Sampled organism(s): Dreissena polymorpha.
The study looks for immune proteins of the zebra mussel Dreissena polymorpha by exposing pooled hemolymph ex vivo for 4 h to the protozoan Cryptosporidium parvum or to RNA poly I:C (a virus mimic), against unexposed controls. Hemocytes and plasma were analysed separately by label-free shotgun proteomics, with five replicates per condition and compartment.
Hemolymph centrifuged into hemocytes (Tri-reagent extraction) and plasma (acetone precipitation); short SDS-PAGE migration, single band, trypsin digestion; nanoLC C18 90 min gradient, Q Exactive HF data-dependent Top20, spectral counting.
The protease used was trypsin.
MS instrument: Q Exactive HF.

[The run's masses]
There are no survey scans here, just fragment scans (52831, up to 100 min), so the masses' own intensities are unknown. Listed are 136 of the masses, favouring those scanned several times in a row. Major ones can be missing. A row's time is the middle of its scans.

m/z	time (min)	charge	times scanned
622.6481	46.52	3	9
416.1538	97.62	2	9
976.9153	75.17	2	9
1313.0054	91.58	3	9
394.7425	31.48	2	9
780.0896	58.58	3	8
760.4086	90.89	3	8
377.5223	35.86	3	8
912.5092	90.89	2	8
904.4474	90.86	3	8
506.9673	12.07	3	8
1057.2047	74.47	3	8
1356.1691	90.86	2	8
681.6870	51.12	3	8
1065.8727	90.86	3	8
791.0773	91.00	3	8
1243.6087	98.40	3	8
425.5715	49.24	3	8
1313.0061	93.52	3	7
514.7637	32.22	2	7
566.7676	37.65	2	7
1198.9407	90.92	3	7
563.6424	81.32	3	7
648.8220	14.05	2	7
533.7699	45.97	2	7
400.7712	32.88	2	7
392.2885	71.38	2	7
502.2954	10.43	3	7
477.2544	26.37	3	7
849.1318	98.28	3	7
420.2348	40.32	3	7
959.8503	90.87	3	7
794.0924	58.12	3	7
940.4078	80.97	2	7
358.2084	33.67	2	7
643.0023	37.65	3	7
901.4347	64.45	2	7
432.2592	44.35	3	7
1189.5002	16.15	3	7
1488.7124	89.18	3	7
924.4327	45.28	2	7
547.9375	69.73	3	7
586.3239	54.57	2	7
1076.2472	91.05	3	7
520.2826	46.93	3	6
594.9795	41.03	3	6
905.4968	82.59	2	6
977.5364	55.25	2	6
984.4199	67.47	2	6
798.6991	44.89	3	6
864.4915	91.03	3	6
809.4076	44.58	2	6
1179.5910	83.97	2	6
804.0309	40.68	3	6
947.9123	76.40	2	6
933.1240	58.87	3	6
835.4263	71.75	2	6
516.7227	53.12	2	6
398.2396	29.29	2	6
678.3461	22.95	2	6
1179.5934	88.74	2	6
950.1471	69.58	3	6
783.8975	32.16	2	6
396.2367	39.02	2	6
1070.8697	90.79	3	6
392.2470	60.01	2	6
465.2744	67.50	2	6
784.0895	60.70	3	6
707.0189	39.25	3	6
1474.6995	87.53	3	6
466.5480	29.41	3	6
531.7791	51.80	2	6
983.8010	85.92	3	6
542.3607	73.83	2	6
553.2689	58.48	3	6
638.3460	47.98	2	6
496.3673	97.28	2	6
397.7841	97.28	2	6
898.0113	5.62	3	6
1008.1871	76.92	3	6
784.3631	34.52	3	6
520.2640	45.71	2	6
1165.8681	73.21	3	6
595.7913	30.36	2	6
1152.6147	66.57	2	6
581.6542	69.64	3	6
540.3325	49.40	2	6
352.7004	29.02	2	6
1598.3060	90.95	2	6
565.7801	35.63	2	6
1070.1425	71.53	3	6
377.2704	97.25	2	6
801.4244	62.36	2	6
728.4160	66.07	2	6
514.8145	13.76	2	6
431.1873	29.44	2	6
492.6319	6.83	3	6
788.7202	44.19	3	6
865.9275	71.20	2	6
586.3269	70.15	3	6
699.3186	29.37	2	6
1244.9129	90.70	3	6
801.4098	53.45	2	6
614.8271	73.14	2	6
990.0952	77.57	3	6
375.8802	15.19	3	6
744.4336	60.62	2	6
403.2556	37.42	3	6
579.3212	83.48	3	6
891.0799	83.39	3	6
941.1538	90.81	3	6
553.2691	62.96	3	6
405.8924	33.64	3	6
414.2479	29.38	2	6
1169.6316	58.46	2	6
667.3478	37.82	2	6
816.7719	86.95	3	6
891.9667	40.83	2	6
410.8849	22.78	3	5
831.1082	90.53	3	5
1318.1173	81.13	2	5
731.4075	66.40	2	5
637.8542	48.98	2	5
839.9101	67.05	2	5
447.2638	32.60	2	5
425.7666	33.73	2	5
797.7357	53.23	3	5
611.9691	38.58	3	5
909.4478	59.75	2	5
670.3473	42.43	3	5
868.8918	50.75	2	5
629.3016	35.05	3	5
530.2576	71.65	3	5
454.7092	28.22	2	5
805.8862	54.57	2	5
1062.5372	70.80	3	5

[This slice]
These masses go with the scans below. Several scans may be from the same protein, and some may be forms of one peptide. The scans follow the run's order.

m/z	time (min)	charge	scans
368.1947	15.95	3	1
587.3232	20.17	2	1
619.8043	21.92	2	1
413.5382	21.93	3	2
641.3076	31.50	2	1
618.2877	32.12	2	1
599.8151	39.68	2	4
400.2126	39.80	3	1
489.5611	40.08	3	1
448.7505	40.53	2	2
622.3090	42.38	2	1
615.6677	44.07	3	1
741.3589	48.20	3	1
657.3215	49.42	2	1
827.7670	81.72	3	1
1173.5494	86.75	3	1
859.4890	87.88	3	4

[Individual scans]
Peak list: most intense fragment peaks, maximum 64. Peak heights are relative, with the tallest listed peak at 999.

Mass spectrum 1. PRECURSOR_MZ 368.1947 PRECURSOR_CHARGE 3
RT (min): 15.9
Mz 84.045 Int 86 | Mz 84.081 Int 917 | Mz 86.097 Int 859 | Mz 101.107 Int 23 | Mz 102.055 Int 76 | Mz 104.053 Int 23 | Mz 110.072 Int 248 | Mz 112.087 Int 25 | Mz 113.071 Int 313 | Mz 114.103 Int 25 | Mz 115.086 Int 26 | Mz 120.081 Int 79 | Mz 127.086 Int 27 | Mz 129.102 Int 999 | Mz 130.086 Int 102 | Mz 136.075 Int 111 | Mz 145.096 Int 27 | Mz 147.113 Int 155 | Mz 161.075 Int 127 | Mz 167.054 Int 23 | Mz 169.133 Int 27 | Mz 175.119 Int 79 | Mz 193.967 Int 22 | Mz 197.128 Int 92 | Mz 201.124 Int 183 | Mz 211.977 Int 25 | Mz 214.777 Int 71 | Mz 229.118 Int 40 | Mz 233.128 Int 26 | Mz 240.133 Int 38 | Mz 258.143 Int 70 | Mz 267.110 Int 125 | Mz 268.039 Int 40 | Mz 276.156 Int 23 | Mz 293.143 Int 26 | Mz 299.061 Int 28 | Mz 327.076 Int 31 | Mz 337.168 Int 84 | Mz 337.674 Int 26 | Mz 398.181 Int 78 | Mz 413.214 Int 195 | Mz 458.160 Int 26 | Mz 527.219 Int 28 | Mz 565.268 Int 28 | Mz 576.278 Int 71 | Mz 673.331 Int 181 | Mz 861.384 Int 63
Annotation:
| m/z | ion |
|---|---|
| 147.113 | y1 +K |
| 276.156 | y2 +E |
| 413.214 | y3 +H |
| 576.278 | y4 +Y |
| 673.331 | y5 +P |
| 337.168 | y5++ |
| 861.384 | y7 +GM |
| 129.102 | y1-H2O |
| 130.086 | y1-NH3 |
| 258.143 | y2-H2O |
| 398.181 | internal PYH |
| 84.045 | immonium E-H2O |
| 84.081 | immonium K-NH3 |
| 86.097 | immonium L/I |
| 101.107 | immonium K |
| 102.055 | immonium E |
| 104.053 | immonium M |
| 110.072 | immonium H |
| 136.075 | immonium Y |
Candidate peptides:
#1 IKGMPYHEK	firm
Protein: PDZ and LIM domain protein Zasp (DPMN_030917, A0A9D4RIS3)

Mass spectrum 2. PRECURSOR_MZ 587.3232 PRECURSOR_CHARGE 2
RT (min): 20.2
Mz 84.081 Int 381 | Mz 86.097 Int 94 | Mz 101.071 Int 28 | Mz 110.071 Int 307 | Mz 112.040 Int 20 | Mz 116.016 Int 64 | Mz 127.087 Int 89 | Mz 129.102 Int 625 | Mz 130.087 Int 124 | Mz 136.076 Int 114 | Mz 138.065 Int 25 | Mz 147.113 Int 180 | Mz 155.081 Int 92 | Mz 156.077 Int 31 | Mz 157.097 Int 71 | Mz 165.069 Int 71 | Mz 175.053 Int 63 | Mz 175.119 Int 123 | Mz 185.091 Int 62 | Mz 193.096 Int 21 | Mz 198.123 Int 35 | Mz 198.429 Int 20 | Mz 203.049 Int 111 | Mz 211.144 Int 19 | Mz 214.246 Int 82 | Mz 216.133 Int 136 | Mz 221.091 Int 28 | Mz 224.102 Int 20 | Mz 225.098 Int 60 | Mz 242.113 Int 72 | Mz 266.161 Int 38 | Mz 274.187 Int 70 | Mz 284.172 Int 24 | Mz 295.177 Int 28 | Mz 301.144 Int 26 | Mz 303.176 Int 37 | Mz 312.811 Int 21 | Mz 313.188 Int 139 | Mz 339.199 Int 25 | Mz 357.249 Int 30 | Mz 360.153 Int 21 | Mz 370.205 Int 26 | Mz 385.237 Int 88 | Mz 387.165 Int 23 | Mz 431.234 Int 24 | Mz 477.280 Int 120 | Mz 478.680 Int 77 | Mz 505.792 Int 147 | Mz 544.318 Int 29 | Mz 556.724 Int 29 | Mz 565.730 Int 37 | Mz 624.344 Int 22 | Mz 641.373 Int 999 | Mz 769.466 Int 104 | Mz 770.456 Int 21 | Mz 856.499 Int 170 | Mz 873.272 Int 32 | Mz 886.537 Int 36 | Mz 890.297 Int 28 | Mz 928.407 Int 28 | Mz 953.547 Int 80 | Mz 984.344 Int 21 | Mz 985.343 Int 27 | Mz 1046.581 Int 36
Annotation:
| m/z | ion |
|---|---|
| 175.119 | y1 +R |
| 303.176 | y3 +GA |
| 431.234 | y4 +Q |
| 544.318 | y5 +L |
| 641.373 | y6 +P |
| 769.466 | y7 +K |
| 385.237 | y7++ |
| 856.499 | y8 +S |
| 953.547 | y9 +P |
| 477.280 | y9++ |
| 505.792 | y10++ +G |
| 221.091 | b2 +YG |
| 624.344 | y6-NH3 |
| 387.165 | b4-H2O |
| 193.096 | a2 |
| 224.102 | internal GPS-H2O |
| 242.113 | internal GPS |
| 295.177 | internal PSK-H2O |
| 313.188 | internal PSK |
| 370.205 | internal GPSK |
| 84.081 | immonium K-NH3 |
| 86.097 | immonium L/I |
| 101.071 | immonium Q |
| 136.076 | immonium Y |
Candidate peptides:
#1 YGPSKPLQGAR	firm
Protein: Adenosylhomocysteinase (DPMN_193102, A0A9D3Y3L3)

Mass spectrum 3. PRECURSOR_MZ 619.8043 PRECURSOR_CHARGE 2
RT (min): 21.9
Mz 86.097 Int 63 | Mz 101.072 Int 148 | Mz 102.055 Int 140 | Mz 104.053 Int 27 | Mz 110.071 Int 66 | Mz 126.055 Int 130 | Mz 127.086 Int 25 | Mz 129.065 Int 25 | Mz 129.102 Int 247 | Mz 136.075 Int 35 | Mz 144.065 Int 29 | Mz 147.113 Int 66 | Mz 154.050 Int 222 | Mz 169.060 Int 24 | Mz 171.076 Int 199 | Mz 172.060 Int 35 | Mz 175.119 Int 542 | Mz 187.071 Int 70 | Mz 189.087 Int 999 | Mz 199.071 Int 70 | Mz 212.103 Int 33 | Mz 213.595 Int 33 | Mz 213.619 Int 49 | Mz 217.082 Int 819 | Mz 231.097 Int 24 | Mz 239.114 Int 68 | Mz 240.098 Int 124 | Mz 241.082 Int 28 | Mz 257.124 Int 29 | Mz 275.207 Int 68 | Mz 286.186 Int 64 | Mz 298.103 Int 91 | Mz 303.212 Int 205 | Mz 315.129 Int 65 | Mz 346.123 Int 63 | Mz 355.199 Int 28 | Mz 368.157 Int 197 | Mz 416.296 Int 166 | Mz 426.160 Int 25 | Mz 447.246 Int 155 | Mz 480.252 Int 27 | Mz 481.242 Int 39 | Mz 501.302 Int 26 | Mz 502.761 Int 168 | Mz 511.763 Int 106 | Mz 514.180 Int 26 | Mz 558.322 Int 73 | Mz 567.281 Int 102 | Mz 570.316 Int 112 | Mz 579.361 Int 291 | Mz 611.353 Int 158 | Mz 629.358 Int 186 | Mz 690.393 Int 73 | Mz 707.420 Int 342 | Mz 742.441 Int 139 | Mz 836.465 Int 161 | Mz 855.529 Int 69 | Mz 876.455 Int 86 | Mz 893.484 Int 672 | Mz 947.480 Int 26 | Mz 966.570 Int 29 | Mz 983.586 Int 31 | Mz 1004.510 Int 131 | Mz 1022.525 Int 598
Annotation:
| m/z | ion |
|---|---|
| 175.119 | y1 +R |
| 303.212 | y2 +K |
| 416.296 | y3 +I |
| 579.361 | y4 +Y |
| 707.420 | y5 +Q |
| 836.465 | y6 +E |
| 893.484 | y7 +G |
| 447.246 | y7++ |
| 1022.525 | y8 +E |
| 511.763 | y8++ |
| 217.082 | b2 +SE |
| 346.123 | b3 +E |
| 286.186 | y2-NH3 |
| 690.393 | y5-NH3 |
| 876.455 | y7-NH3 |
| 1004.510 | y8-H2O |
| 502.761 | y8-H2O++ |
| 567.281 | y9-H2O++ |
| 199.071 | b2-H2O |
| 514.180 | b5-H2O |
| 189.087 | a2 |
| 169.060 | internal EG-H2O |
| 187.071 | internal EG |
| 315.129 | internal GEQ |
| 86.097 | immonium L/I |
| 101.072 | immonium Q |
| 102.055 | immonium E |
| 136.075 | immonium Y |
Candidate peptides:
#1 SEEGEQYIKR	firm
Protein: Protein sleepless (DPMN_131817, A0A9D4JBI7)

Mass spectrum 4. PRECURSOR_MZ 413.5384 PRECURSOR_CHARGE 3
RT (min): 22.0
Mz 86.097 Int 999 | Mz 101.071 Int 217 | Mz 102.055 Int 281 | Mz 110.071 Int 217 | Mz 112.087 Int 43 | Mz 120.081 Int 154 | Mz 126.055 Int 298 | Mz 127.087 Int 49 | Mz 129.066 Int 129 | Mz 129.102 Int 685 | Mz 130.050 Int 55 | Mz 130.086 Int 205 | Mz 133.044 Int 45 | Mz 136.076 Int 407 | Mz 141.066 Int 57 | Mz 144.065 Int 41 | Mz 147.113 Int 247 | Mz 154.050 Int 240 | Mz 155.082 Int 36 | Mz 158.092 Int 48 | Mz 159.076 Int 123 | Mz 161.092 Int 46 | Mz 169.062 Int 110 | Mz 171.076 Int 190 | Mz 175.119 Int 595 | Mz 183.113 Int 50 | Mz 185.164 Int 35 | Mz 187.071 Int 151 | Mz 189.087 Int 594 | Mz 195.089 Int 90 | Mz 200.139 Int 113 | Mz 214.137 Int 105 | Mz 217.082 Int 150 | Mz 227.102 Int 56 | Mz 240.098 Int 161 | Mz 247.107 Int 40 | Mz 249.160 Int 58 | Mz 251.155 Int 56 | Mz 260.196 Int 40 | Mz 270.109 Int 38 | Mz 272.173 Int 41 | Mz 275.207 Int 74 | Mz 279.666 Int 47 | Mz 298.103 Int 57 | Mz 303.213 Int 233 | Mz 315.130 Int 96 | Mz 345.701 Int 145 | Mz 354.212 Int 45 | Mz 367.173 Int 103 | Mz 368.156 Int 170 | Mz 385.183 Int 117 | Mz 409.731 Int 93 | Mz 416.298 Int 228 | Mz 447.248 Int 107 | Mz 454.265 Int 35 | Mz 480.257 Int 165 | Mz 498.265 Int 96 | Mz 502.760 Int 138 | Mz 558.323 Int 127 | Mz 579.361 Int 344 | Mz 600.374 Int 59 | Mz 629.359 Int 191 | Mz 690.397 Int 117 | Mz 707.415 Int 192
The same neutral mass as scan 3, at another charge and at about the same time. Shared peaks include that scan's b2, y1, y2, y3, y4, y5 and y7++.
Annotation:
| m/z | ion |
|---|---|
| 175.119 | y1 +R |
| 303.213 | y2 +K |
| 416.298 | y3 +I |
| 579.361 | y4 +Y |
| 707.415 | y5 +Q |
| 354.212 | y5++ |
| 447.248 | y7++ +GE |
| 217.082 | b2 +SE |
| 158.092 | y1-NH3 |
| 200.139 | y3-NH3++ |
| 690.397 | y5-NH3 |
| 345.701 | y5-NH3++ |
| 409.731 | y6-H2O++ |
| 502.760 | y8-H2O++ |
| 189.087 | a2 |
| 159.076 | internal EG-CO |
| 169.062 | internal EG-H2O |
| 187.071 | internal EG |
| 315.130 | internal GEQ |
| 86.097 | immonium L/I |
| 101.071 | immonium Q |
| 102.055 | immonium E |
| 112.087 | immonium R-NH3 |
| 136.076 | immonium Y |
Candidate peptides:
#1 SEEGEQYIKR	firm
Protein: Protein sleepless (DPMN_131817, A0A9D4JBI7)

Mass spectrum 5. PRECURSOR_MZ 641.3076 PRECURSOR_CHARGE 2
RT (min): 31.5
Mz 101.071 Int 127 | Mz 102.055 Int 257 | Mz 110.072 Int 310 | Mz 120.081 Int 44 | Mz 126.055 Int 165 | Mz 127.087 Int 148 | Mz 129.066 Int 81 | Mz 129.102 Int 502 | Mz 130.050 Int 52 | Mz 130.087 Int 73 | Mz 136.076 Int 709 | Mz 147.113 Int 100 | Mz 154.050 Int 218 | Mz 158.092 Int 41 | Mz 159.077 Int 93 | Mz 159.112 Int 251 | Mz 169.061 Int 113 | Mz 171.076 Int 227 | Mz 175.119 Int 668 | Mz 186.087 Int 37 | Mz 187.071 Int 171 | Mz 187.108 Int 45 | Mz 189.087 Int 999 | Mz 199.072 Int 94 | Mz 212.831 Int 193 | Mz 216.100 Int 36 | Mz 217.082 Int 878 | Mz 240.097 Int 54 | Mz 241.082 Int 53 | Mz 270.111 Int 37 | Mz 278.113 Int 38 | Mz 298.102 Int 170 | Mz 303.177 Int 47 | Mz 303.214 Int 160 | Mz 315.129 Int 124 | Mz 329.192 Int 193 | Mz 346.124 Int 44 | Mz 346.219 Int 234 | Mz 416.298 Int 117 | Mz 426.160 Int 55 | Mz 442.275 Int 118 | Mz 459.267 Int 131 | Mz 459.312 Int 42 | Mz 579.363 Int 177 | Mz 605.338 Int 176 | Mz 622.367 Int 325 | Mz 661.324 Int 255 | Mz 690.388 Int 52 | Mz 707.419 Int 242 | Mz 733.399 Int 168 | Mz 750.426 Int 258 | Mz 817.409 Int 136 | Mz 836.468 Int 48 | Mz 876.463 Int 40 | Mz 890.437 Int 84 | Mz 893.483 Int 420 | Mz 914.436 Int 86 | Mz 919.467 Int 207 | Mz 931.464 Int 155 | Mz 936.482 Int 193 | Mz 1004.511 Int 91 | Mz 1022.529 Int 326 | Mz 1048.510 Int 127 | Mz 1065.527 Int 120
Annotation: no ion series assigned
Candidate peptides: none found

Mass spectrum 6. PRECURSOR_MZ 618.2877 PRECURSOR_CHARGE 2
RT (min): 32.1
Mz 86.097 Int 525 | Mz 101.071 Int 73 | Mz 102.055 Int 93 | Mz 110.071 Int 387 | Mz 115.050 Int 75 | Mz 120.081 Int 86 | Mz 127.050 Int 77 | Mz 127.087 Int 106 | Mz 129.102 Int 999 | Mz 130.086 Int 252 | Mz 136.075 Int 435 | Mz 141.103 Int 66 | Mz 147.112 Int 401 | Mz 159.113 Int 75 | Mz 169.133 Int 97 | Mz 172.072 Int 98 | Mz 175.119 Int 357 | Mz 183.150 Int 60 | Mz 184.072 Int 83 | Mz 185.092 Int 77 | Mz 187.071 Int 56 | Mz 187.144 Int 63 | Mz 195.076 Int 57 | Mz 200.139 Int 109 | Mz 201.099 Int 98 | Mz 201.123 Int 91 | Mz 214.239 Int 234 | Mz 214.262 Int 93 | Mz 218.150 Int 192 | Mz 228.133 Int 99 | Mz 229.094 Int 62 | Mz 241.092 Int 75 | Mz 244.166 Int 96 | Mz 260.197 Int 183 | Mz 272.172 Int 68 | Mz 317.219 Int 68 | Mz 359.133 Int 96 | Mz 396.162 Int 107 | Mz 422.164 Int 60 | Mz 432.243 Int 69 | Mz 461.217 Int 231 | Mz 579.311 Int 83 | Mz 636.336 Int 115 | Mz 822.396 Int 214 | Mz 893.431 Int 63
Annotation:
| m/z | ion |
|---|---|
| 147.112 | y1 +K |
| 218.150 | y2 +A |
| 317.219 | y3 +V |
| 432.243 | y4 +D |
| 579.311 | y5 +F |
| 636.336 | y6 +G |
| 822.396 | y8 +GE |
| 893.431 | y9 +A |
| 115.050 | b2 +GG |
| 172.072 | b3 +G |
| 229.094 | b4 +G |
| 129.102 | y1-H2O |
| 130.086 | y1-NH3 |
| 200.139 | y2-H2O |
| 201.123 | y2-NH3 |
| 396.162 | b7-H2O |
| 201.099 | a4 |
| 102.055 | immonium E |
| 120.081 | immonium F |
Candidate peptides:
#1 GGGGGGAGEGFDVAK	firm
Protein: Uncharacterized protein (DPMN_015399, A0A9D4NAZ4)

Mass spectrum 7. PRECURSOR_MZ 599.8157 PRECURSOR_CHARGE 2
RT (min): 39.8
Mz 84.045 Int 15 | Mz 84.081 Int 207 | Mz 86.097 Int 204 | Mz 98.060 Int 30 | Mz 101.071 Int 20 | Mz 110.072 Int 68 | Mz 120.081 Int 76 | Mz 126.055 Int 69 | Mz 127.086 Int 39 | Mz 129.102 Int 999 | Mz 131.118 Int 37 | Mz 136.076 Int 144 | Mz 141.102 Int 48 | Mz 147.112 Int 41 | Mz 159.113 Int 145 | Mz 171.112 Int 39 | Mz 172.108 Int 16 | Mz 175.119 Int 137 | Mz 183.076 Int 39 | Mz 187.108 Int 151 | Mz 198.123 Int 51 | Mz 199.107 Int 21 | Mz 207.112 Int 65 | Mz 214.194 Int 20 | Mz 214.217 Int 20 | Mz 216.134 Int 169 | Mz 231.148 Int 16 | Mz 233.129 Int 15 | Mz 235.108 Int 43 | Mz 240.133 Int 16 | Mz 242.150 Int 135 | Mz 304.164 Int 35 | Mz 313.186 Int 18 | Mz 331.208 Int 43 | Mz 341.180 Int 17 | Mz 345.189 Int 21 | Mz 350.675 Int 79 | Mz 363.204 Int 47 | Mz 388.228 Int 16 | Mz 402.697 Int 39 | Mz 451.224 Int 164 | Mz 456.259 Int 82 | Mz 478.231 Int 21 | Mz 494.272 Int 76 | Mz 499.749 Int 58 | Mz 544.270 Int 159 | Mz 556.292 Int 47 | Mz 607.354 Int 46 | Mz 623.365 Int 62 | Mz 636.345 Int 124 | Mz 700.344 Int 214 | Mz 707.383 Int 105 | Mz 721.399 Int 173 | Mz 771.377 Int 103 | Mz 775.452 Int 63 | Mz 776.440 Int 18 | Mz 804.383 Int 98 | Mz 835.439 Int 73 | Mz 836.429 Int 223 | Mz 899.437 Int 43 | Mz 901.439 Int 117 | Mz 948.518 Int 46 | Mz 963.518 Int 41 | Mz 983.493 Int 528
Annotation:
| m/z | ion |
|---|---|
| 175.119 | y1 +R |
| 331.208 | y3 +GV |
| 494.272 | y4 +Y |
| 607.354 | y5 +L |
| 721.399 | y6 +N |
| 836.429 | y7 +D |
| 983.493 | y8 +F |
| 216.134 | b2 +SK |
| 363.204 | b3 +F |
| 478.231 | b4 +D |
| 198.123 | b2-H2O |
| 199.107 | b2-NH3 |
| 345.189 | b3-H2O |
| 84.081 | immonium K-NH3 |
| 86.097 | immonium L/I |
| 120.081 | immonium F |
| 136.076 | immonium Y |
Candidate peptides:
#1 SKFDNLYGVR	firm
Protein: Adenosylhomocysteinase (DPMN_193102, A0A9D3Y3L3)

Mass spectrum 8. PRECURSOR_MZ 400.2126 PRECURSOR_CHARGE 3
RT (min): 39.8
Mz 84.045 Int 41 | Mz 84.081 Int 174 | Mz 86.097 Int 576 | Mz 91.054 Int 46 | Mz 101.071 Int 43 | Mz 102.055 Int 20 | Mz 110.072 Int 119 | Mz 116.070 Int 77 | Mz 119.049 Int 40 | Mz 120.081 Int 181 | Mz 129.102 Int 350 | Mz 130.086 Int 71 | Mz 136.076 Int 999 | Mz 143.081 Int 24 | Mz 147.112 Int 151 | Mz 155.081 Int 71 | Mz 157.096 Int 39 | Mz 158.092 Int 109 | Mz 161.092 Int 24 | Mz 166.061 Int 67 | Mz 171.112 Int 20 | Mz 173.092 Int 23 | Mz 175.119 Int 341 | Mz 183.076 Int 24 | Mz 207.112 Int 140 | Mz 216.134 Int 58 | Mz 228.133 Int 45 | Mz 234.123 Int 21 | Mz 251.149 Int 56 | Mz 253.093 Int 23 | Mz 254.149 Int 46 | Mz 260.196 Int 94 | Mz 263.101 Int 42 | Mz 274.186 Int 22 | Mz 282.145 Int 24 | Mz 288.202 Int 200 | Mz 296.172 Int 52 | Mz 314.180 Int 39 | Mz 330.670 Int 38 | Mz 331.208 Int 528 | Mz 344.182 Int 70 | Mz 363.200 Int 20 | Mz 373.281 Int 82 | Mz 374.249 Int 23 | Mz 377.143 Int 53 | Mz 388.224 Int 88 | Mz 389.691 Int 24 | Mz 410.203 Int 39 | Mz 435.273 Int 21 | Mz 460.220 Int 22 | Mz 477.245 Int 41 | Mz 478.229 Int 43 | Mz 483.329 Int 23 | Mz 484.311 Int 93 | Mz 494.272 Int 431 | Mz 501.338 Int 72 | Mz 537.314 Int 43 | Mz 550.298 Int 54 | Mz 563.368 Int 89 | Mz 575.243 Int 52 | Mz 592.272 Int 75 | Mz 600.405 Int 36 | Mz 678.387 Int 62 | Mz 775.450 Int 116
The same neutral mass as scan 7, in a different charge state and at about the same time. The peaks in common include that scan's b2, b3, b4, y1, y3 and y4.
Annotation:
| m/z | ion |
|---|---|
| 175.119 | y1 +R |
| 274.186 | y2 +V |
| 331.208 | y3 +G |
| 494.272 | y4 +Y |
| 216.134 | b2 +SK |
| 363.200 | b3 +F |
| 478.229 | b4 +D |
| 592.272 | b5 +N |
| 158.092 | y1-NH3 |
| 314.180 | y3-NH3 |
| 477.245 | y4-NH3 |
| 410.203 | y7-NH3++ |
| 460.220 | b4-H2O |
| 575.243 | b5-NH3 |
| 129.102 | internal GV-CO |
| 157.096 | internal GV |
| 228.133 | internal NL |
| 263.101 | internal FD |
| 377.143 | internal FDN |
| 84.081 | immonium K-NH3 |
| 86.097 | immonium L/I |
| 120.081 | immonium F |
| 136.076 | immonium Y |
Candidate peptides:
#1 SKFDNLYGVR	firm
Protein: Adenosylhomocysteinase (DPMN_193102, A0A9D3Y3L3)

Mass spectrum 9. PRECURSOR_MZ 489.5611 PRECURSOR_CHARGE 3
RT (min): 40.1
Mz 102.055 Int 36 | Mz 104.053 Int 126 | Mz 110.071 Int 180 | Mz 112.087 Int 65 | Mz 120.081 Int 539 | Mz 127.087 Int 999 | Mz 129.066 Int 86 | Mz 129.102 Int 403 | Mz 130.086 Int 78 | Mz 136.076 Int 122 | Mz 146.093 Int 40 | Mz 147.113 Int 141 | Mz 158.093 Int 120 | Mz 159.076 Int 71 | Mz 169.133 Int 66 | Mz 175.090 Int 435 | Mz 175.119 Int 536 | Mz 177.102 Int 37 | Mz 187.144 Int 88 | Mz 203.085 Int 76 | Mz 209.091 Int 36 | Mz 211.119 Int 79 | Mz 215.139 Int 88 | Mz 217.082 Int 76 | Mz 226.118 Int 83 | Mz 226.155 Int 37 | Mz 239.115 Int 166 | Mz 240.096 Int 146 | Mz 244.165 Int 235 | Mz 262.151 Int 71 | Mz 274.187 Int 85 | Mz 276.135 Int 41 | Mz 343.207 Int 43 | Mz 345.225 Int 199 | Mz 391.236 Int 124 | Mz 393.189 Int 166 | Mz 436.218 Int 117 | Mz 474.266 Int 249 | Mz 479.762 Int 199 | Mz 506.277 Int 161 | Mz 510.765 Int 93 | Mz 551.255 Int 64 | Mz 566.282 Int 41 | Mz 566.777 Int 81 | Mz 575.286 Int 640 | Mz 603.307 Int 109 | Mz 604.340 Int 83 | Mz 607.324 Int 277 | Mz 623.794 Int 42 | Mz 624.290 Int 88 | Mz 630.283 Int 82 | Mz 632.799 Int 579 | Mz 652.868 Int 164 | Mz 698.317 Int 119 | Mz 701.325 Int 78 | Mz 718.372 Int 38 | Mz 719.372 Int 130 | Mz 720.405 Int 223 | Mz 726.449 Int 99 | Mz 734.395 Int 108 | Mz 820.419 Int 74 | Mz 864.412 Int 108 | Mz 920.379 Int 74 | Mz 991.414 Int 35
Annotation:
| m/z | ion |
|---|---|
| 175.119 | y1 +R |
| 274.187 | y2 +V |
| 345.225 | y3 +A |
| 474.266 | y4 +E |
| 603.307 | y5 +E |
| 864.412 | y7 +NF |
| 510.765 | y8++ +R |
| 575.286 | y9++ +E |
| 632.799 | y10++ +D |
| 698.317 | y11++ +M |
| 203.085 | b2 +AM |
| 158.093 | y1-NH3 |
| 566.282 | y9-H2O++ |
| 566.777 | y9-NH3++ |
| 623.794 | y10-H2O++ |
| 624.290 | y10-NH3++ |
| 175.090 | a2 |
| 102.055 | immonium E |
| 104.053 | immonium M |
| 112.087 | immonium R-NH3 |
| 120.081 | immonium F |
Candidate peptides:
#1 AMDERNFEEAVR	firm
Protein: ATP-dependent 6-phosphofructokinase (DPMN_022614, A0A9D4NMT4)

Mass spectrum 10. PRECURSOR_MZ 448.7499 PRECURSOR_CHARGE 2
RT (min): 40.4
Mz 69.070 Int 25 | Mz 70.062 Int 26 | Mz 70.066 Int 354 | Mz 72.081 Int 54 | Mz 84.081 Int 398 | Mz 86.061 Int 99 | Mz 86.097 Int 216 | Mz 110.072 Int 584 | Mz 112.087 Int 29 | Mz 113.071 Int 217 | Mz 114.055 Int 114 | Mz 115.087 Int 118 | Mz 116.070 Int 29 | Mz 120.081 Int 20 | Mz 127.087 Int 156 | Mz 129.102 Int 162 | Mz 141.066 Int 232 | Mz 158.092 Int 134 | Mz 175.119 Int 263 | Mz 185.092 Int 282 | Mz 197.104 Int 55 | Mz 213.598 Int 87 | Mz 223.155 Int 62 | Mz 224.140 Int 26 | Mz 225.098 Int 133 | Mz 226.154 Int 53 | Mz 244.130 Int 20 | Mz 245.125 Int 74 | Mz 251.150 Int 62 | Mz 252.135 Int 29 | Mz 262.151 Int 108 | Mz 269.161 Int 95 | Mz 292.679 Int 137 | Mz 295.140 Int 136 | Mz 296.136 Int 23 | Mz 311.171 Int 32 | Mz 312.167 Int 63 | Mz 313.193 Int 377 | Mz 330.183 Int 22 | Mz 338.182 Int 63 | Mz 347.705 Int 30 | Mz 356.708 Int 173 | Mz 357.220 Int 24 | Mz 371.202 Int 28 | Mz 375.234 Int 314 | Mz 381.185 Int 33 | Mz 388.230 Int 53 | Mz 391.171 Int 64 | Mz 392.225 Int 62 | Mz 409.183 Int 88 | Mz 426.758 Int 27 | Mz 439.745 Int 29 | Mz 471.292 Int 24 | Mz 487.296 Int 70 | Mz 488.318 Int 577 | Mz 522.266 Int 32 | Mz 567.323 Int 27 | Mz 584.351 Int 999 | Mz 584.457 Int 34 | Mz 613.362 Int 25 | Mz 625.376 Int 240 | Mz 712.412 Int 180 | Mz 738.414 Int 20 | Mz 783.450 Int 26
Annotation:
| m/z | ion |
|---|---|
| 175.119 | y1 +R |
| 262.151 | y2 +S |
| 375.234 | y3 +L |
| 488.318 | y4 +L |
| 625.376 | y5 +H |
| 313.193 | y5++ |
| 712.412 | y6 +S |
| 356.708 | y6++ |
| 783.450 | y7 +A |
| 392.225 | y7++ |
| 114.055 | b1 +[Acetyl]-A |
| 185.092 | b2 +A |
| 409.183 | b4 +SH |
| 522.266 | b5 +L |
| 158.092 | y1-NH3 |
| 245.125 | y2-NH3 |
| 471.292 | y4-NH3 |
| 347.705 | y6-H2O++ |
| 391.171 | b4-H2O |
| 86.061 | a1 |
| 244.130 | a3 |
| 381.185 | a4 |
| 439.745 | prec-H2O++ |
| 197.104 | internal SH-CO |
| 223.155 | internal HL-CO |
| 225.098 | internal SH |
| 251.150 | internal HL |
| 296.136 | internal ASH |
| 338.182 | internal SHL |
| 86.097 | immonium L/I |
| 110.072 | immonium H |
| 112.087 | immonium R-NH3 |
Candidate peptides:
#1 [Acetyl]-AASHLLSR	firm
Protein: ATP-dependent 6-phosphofructokinase (DPMN_022614, A0A9D4NMT4)

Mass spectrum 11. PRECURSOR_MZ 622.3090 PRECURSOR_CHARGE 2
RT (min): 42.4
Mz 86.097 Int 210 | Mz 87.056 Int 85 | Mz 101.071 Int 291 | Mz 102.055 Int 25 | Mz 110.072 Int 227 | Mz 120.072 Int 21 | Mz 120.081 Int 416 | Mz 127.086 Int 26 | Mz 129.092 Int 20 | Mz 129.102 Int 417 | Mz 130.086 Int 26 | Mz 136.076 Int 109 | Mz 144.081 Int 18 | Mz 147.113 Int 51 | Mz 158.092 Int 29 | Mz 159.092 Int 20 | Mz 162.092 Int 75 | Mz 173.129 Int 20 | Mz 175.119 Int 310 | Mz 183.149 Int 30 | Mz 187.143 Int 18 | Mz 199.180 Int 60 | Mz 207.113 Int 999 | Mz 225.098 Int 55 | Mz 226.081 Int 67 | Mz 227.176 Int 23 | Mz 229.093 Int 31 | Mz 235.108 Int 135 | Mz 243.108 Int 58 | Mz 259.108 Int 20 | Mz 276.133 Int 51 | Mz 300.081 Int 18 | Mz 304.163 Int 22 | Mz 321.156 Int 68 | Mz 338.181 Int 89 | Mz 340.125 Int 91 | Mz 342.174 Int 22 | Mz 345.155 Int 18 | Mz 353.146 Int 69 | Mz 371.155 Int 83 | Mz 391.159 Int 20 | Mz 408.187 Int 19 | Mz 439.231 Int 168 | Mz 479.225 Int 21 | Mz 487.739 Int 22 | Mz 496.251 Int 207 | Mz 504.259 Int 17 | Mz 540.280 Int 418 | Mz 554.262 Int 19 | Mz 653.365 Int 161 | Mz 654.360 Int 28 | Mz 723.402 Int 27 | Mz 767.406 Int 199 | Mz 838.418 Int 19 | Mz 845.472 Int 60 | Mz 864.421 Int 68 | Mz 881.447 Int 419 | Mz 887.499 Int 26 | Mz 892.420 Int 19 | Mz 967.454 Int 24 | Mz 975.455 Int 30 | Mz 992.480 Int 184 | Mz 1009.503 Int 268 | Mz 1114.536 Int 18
Annotation:
| m/z | ion |
|---|---|
| 175.119 | y1 +R |
| 338.181 | y2 +Y |
| 439.231 | y3 +T |
| 540.280 | y4 +T |
| 653.365 | y5 +L |
| 767.406 | y6 +N |
| 881.447 | y7 +N |
| 1009.503 | y8 +Q |
| 235.108 | b2 +SF |
| 158.092 | y1-NH3 |
| 321.156 | y2-NH3 |
| 864.421 | y7-NH3 |
| 992.480 | y8-NH3 |
| 496.251 | y8-H2O++ |
| 345.155 | b3-H2O |
| 207.113 | a2 |
| 229.093 | internal NN |
| 243.108 | internal QN |
| 276.133 | internal FQ |
| 86.097 | immonium L/I |
| 87.056 | immonium N |
| 101.071 | immonium Q |
| 120.081 | immonium F |
| 136.076 | immonium Y |
Candidate peptides:
#1 SFQNNLTTYR	firm
Protein: ATP-dependent 6-phosphofructokinase (DPMN_022614, A0A9D4NMT4)

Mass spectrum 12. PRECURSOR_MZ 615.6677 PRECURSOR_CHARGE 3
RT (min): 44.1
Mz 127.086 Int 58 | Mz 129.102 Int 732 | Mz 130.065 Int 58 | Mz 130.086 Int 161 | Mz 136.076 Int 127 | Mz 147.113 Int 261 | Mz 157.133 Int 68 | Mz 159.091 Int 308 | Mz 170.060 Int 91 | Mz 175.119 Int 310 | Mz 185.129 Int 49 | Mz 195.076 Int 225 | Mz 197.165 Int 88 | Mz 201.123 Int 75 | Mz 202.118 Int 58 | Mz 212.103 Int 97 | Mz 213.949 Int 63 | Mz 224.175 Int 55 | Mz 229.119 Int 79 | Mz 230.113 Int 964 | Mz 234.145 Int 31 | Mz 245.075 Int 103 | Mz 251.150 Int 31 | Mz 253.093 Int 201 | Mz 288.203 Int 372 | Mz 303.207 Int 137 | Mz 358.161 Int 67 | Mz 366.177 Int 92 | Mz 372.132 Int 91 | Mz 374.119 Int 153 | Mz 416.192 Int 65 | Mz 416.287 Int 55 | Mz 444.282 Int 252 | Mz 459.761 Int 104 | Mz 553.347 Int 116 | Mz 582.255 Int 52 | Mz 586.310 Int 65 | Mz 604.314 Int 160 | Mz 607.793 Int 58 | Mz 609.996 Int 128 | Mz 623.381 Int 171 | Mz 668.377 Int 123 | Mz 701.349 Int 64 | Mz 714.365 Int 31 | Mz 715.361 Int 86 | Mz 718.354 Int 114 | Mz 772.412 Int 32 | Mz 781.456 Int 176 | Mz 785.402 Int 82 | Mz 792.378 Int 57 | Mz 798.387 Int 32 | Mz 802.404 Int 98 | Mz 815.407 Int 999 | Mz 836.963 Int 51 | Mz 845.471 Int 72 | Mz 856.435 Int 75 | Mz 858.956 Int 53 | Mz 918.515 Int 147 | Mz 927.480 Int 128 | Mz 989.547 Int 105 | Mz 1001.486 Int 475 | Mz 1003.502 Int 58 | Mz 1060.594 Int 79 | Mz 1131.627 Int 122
Annotation:
| m/z | ion |
|---|---|
| 147.113 | y1 +K |
| 303.207 | y3 +GV |
| 416.287 | y4 +L |
| 553.347 | y5 +H |
| 668.377 | y6 +D |
| 781.456 | y7 +L |
| 918.515 | y8 +H |
| 459.761 | y8++ |
| 989.547 | y9 +A |
| 1060.594 | y10 +A |
| 1131.627 | y11 +A |
| 802.404 | y15++ |
| 858.956 | y16++ +L |
| 714.365 | b6 |
| 785.402 | b7 +A |
| 856.435 | b8 +A |
| 927.480 | b9 +A |
| 715.361 | b13++ |
| 129.102 | y1-H2O |
| 130.086 | y1-NH3 |
| 224.175 | b2-H2O |
| 609.996 | prec-NH3+++ |
| 358.161 | internal LDE |
| 366.177 | internal HLD |
| 374.119 | internal DEE |
Candidate peptides:
#1 KLDEEVAAAHLDHLGVK	firm
Protein: Adenosylhomocysteinase (DPMN_193102, A0A9D3Y3L3)
Likely also present: TQWPNC[Carbamidomethyl]PSIK [z=2] - b2 230.113, b3 416.192, y4 444.282, y5 604.314, y6 718.354, y7 815.407, y8 1001.486

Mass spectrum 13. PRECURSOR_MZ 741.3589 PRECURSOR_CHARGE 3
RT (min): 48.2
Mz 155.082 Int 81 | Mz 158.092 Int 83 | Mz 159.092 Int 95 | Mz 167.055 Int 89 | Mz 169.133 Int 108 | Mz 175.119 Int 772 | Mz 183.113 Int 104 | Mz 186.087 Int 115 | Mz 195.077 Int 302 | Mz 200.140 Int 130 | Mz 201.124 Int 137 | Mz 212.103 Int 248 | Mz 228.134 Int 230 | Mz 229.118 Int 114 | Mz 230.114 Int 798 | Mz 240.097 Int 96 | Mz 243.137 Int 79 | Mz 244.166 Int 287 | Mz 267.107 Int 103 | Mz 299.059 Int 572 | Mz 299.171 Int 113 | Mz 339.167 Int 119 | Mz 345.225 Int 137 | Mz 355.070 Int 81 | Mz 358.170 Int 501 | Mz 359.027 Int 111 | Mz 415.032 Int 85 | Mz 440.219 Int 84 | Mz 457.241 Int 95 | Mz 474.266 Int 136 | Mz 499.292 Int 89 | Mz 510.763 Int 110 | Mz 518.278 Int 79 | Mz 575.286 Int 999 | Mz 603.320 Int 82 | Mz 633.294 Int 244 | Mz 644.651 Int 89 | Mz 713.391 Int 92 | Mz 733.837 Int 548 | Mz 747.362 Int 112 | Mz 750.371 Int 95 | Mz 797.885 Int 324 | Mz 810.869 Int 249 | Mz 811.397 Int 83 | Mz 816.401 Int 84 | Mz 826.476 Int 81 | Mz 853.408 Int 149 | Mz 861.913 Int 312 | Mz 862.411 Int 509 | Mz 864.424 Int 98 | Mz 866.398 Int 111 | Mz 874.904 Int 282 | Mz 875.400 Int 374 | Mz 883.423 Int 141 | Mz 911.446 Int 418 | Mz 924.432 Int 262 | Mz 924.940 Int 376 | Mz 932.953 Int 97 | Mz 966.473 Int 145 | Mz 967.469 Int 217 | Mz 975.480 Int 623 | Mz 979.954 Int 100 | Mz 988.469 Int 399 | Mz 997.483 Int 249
Annotation: no ion series assigned
Candidate peptides: none found

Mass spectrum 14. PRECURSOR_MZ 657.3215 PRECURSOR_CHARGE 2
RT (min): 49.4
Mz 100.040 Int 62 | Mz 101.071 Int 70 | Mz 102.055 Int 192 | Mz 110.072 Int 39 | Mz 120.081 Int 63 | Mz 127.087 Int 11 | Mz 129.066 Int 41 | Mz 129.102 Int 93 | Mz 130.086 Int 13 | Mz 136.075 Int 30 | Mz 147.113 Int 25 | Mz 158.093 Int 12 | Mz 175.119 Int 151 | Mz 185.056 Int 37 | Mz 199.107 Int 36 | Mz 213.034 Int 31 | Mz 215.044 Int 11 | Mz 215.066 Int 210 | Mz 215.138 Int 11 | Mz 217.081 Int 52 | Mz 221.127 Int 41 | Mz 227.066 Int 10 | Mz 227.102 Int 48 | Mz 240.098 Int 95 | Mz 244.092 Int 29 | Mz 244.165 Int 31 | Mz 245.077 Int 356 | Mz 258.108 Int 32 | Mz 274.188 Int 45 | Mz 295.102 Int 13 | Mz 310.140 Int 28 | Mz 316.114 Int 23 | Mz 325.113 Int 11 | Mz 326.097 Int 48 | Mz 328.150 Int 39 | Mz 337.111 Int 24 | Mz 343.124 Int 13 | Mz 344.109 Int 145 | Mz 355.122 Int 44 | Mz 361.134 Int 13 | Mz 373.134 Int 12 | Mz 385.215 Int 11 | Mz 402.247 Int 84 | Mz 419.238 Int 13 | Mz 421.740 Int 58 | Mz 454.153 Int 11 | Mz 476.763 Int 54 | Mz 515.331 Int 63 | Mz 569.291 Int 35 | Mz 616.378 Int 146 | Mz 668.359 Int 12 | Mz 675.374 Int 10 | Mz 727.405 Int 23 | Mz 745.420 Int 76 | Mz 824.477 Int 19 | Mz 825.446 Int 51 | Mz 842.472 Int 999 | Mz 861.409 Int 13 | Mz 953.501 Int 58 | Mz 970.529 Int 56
Annotation:
| m/z | ion |
|---|---|
| 175.119 | y1 +R |
| 274.188 | y2 +V |
| 402.247 | y3 +Q |
| 515.331 | y4 +L |
| 616.378 | y5 +T |
| 745.420 | y6 +E |
| 842.472 | y7 +P |
| 421.740 | y7++ |
| 970.529 | y8 +Q |
| 100.040 | b1 +[Acetyl]-G |
| 215.066 | b2 +D |
| 344.109 | b3 +E |
| 158.093 | y1-NH3 |
| 385.215 | y3-NH3 |
| 727.405 | y6-H2O |
| 825.446 | y7-NH3 |
| 953.501 | y8-NH3 |
| 476.763 | y8-H2O++ |
| 326.097 | b3-H2O |
| 454.153 | b4-H2O |
| 316.114 | a3 |
| 199.107 | internal PE-CO |
| 215.138 | internal TL |
| 217.081 | internal DE-CO |
| 227.066 | internal DE-H2O |
| 227.102 | internal PE |
| 240.098 | internal EQ-H2O |
| 245.077 | internal DE |
| 258.108 | internal EQ |
| 310.140 | internal PET-H2O |
| 328.150 | internal PET |
| 355.122 | internal DEQ-H2O |
| 373.134 | internal DEQ |
| 569.291 | internal PETLQ |
| 668.359 | internal PETLQV |
| 101.071 | immonium Q |
| 102.055 | immonium E |
Candidate peptides:
#1 [Acetyl]-GDEQPETLQVR	firm
Protein: PDZ and LIM domain protein Zasp (DPMN_030917, A0A9D4RIS3)

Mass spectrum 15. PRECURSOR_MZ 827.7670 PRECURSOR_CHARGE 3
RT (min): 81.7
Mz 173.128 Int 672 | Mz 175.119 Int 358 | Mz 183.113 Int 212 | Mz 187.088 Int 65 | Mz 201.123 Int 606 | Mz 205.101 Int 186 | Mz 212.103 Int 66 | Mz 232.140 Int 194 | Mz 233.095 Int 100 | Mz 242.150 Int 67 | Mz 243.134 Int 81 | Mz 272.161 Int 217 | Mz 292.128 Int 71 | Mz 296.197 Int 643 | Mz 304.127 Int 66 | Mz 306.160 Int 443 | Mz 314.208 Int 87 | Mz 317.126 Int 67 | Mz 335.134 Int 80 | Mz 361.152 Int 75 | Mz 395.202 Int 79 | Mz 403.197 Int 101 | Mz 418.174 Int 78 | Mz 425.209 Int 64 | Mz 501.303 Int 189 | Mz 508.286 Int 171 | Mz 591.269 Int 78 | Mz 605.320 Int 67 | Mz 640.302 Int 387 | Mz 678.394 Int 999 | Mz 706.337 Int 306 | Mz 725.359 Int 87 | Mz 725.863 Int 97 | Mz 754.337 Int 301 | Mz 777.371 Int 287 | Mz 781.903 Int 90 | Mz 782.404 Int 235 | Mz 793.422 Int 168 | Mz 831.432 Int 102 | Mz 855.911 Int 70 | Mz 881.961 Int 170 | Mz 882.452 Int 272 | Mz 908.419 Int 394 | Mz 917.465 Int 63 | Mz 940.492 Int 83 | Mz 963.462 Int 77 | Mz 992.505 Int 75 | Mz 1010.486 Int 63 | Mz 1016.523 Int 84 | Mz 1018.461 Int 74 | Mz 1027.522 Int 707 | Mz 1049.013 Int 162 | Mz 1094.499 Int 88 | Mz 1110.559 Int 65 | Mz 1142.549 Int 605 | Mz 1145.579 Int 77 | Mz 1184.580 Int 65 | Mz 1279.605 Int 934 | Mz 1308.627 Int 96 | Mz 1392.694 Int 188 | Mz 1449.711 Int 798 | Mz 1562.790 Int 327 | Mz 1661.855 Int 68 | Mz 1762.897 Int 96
Annotation:
| m/z | ion |
|---|---|
| 175.119 | y1 +R |
| 232.140 | y2 +G |
| 395.202 | y3 +Y |
| 508.286 | y4 +L |
| 678.394 | y6 +GL |
| 793.422 | y7 +D |
| 940.492 | y8 +F |
| 1027.522 | y9 +S |
| 1142.549 | y10 +D |
| 1279.605 | y11 +H |
| 640.302 | y11++ |
| 1392.694 | y12 +I |
| 1449.711 | y13 +G |
| 725.359 | y13++ |
| 1562.790 | y14 +L |
| 781.903 | y14++ |
| 1661.855 | y15 +V |
| 831.432 | y15++ |
| 1762.897 | y16 +T |
| 881.961 | y16++ |
| 1049.013 | y19++ +NGY |
| 1184.580 | y22++ +SLA |
| 201.123 | b2 +LS |
| 314.208 | b3 +L |
| 1010.486 | y9-NH3 |
| 183.113 | b2-H2O |
| 296.197 | b3-H2O |
| 1145.579 | b22-NH3++ |
| 173.128 | a2 |
| 272.161 | internal SLA |
| 335.134 | internal NGY |
| 725.863 | y13++ iso1 |
Candidate peptides:
#1 LSLANGYTVLGIHDSFDGLLYGR	firm
Protein: ATP-dependent 6-phosphofructokinase (DPMN_022614, A0A9D4NMT4)

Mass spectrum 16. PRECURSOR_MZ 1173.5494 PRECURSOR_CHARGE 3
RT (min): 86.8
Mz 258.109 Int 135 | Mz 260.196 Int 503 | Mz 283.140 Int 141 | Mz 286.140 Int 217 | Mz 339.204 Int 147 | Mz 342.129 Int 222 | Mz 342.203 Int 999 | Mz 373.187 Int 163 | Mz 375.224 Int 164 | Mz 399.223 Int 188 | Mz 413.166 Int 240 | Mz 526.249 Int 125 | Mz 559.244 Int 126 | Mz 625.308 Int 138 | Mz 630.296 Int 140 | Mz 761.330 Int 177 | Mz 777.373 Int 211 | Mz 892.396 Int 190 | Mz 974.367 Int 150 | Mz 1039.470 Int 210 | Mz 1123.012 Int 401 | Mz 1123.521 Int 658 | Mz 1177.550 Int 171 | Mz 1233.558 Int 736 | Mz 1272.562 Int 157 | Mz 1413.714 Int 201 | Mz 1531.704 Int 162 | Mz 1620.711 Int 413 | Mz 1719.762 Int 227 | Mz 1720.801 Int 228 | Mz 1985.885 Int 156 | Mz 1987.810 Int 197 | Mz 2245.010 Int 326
Annotation:
| m/z | ion |
|---|---|
| 260.196 | y2 +IK |
| 375.224 | y3 +D |
| 777.373 | y6 +C[Carbamidomethyl]EL |
| 892.396 | y7 +D |
| 1039.470 | y8 +F |
| 1233.558 | y10 +GH |
| 1620.711 | y13 +C[Carbamidomethyl]NI |
| 1719.762 | y14 +V |
| 2245.010 | y19 |
| 1123.012 | y19++ |
| 1531.704 | y26++ |
| 342.203 | b3 +DII |
| 258.109 | internal EQ |
| 283.140 | internal GPQ |
| 342.129 | internal PED |
| 373.187 | internal PQF |
| 399.223 | internal DAIV |
| 413.166 | internal PEDA |
| 526.249 | internal PEDAI |
| 761.330 | internal PQFEQM |
| 1123.521 | y19++ iso1 |
Candidate peptides:
#1 DIILGPQFEQMPEDAIVC[Carbamidomethyl]NIGHFDC[Carbamidomethyl]ELDIK with an M+2 precursor	tentative
#2 DIILGPQ[Deamidated]FEQMPEDAIVC[Carbamidomethyl]NIGHFDC[Carbamidomethyl]ELDIK with an M+1 precursor	speculative
#3 DIILGPQFEQ[Deamidated]MPEDAIVC[Carbamidomethyl]NIGHFDC[Carbamidomethyl]ELDIK with an M+1 precursor	speculative
The extra dalton could be deamidation or an isotope peak.
Protein: Adenosylhomocysteinase (DPMN_193102, A0A9D3Y3L3)

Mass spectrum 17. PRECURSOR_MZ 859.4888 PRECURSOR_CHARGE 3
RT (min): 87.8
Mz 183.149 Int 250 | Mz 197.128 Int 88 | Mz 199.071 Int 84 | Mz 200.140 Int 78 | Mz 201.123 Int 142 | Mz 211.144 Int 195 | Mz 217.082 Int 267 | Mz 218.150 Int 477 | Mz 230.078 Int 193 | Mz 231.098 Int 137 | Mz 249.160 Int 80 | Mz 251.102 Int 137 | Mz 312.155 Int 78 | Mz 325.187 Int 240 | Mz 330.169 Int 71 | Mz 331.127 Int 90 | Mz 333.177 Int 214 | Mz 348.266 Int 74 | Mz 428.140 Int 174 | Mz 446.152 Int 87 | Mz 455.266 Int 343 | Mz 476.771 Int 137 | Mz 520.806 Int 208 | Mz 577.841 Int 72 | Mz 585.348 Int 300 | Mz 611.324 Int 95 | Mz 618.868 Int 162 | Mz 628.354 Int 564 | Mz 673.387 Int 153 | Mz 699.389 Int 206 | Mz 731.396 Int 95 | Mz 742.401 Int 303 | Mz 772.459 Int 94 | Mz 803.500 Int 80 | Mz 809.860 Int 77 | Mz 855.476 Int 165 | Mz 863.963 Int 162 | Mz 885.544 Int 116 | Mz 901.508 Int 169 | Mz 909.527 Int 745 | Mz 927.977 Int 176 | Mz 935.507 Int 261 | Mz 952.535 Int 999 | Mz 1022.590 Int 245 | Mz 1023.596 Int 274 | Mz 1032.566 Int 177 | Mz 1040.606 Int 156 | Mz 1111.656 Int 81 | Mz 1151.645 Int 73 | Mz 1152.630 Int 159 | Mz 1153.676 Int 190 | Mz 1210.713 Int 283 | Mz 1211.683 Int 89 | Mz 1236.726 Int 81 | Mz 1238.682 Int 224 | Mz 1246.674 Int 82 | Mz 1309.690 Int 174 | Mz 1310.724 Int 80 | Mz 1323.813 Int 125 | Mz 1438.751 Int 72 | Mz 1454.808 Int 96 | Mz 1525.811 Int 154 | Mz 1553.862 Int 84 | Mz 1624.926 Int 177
Annotation: no ion series assigned
Candidate peptides: no peptide assigned

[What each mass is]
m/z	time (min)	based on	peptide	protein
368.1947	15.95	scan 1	IKGMPYHEK	PDZ and LIM domain protein Zasp (A0A9D4RIS3)
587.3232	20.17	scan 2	YGPSKPLQGAR	Adenosylhomocysteinase (A0A9D3Y3L3)
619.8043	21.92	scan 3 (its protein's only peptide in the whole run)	SEEGEQYIKR	Protein sleepless (A0A9D4JBI7) (rests on one peptide)
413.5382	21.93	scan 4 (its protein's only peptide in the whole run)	SEEGEQYIKR	Protein sleepless (A0A9D4JBI7) (rests on one peptide)
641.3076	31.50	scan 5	unassigned	-
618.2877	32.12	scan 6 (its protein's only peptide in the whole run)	GGGGGGAGEGFDVAK	Uncharacterized protein (A0A9D4NAZ4) (rests on one peptide)
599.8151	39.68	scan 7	SKFDNLYGVR	Adenosylhomocysteinase (A0A9D3Y3L3)
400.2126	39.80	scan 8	SKFDNLYGVR	Adenosylhomocysteinase (A0A9D3Y3L3)
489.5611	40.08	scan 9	AMDERNFEEAVR	ATP-dependent 6-phosphofructokinase (A0A9D4NMT4)
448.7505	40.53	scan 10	[Acetyl]-AASHLLSR	ATP-dependent 6-phosphofructokinase (A0A9D4NMT4)
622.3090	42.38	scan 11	SFQNNLTTYR	ATP-dependent 6-phosphofructokinase (A0A9D4NMT4)
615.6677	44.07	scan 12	KLDEEVAAAHLDHLGVK	Adenosylhomocysteinase (A0A9D3Y3L3)
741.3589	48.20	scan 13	unassigned	-
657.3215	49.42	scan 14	[Acetyl]-GDEQPETLQVR	PDZ and LIM domain protein Zasp (A0A9D4RIS3)
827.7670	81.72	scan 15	LSLANGYTVLGIHDSFDGLLYGR	ATP-dependent 6-phosphofructokinase (A0A9D4NMT4)
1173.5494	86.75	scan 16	DIILGPQFEQMPEDAIVC[Carbamidomethyl]NIGHFDC[Carbamidomethyl]ELDIK with an M+2 precursor (uncertain)	Adenosylhomocysteinase (A0A9D3Y3L3)
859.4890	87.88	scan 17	unassigned	-

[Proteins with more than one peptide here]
- Scans 1 and 14: 2 peptides of PDZ and LIM domain protein Zasp (DPMN_030917, A0A9D4RIS3). These scans cover residues 2-12 and 370-378 of its 427 residues.
- Scans 2, 7, 8, 12 and 16: 4 peptides of Adenosylhomocysteinase (DPMN_193102, A0A9D3Y3L3). These scans cover residues 39-49, 188-197, 281-310 and 390-406 of its 433 residues.
- Scans 9, 10, 11 and 15: 4 peptides of ATP-dependent 6-phosphofructokinase (DPMN_022614, A0A9D4NMT4). These scans cover residues 2-9, 377-388, 393-402 and 443-465 of its 813 residues.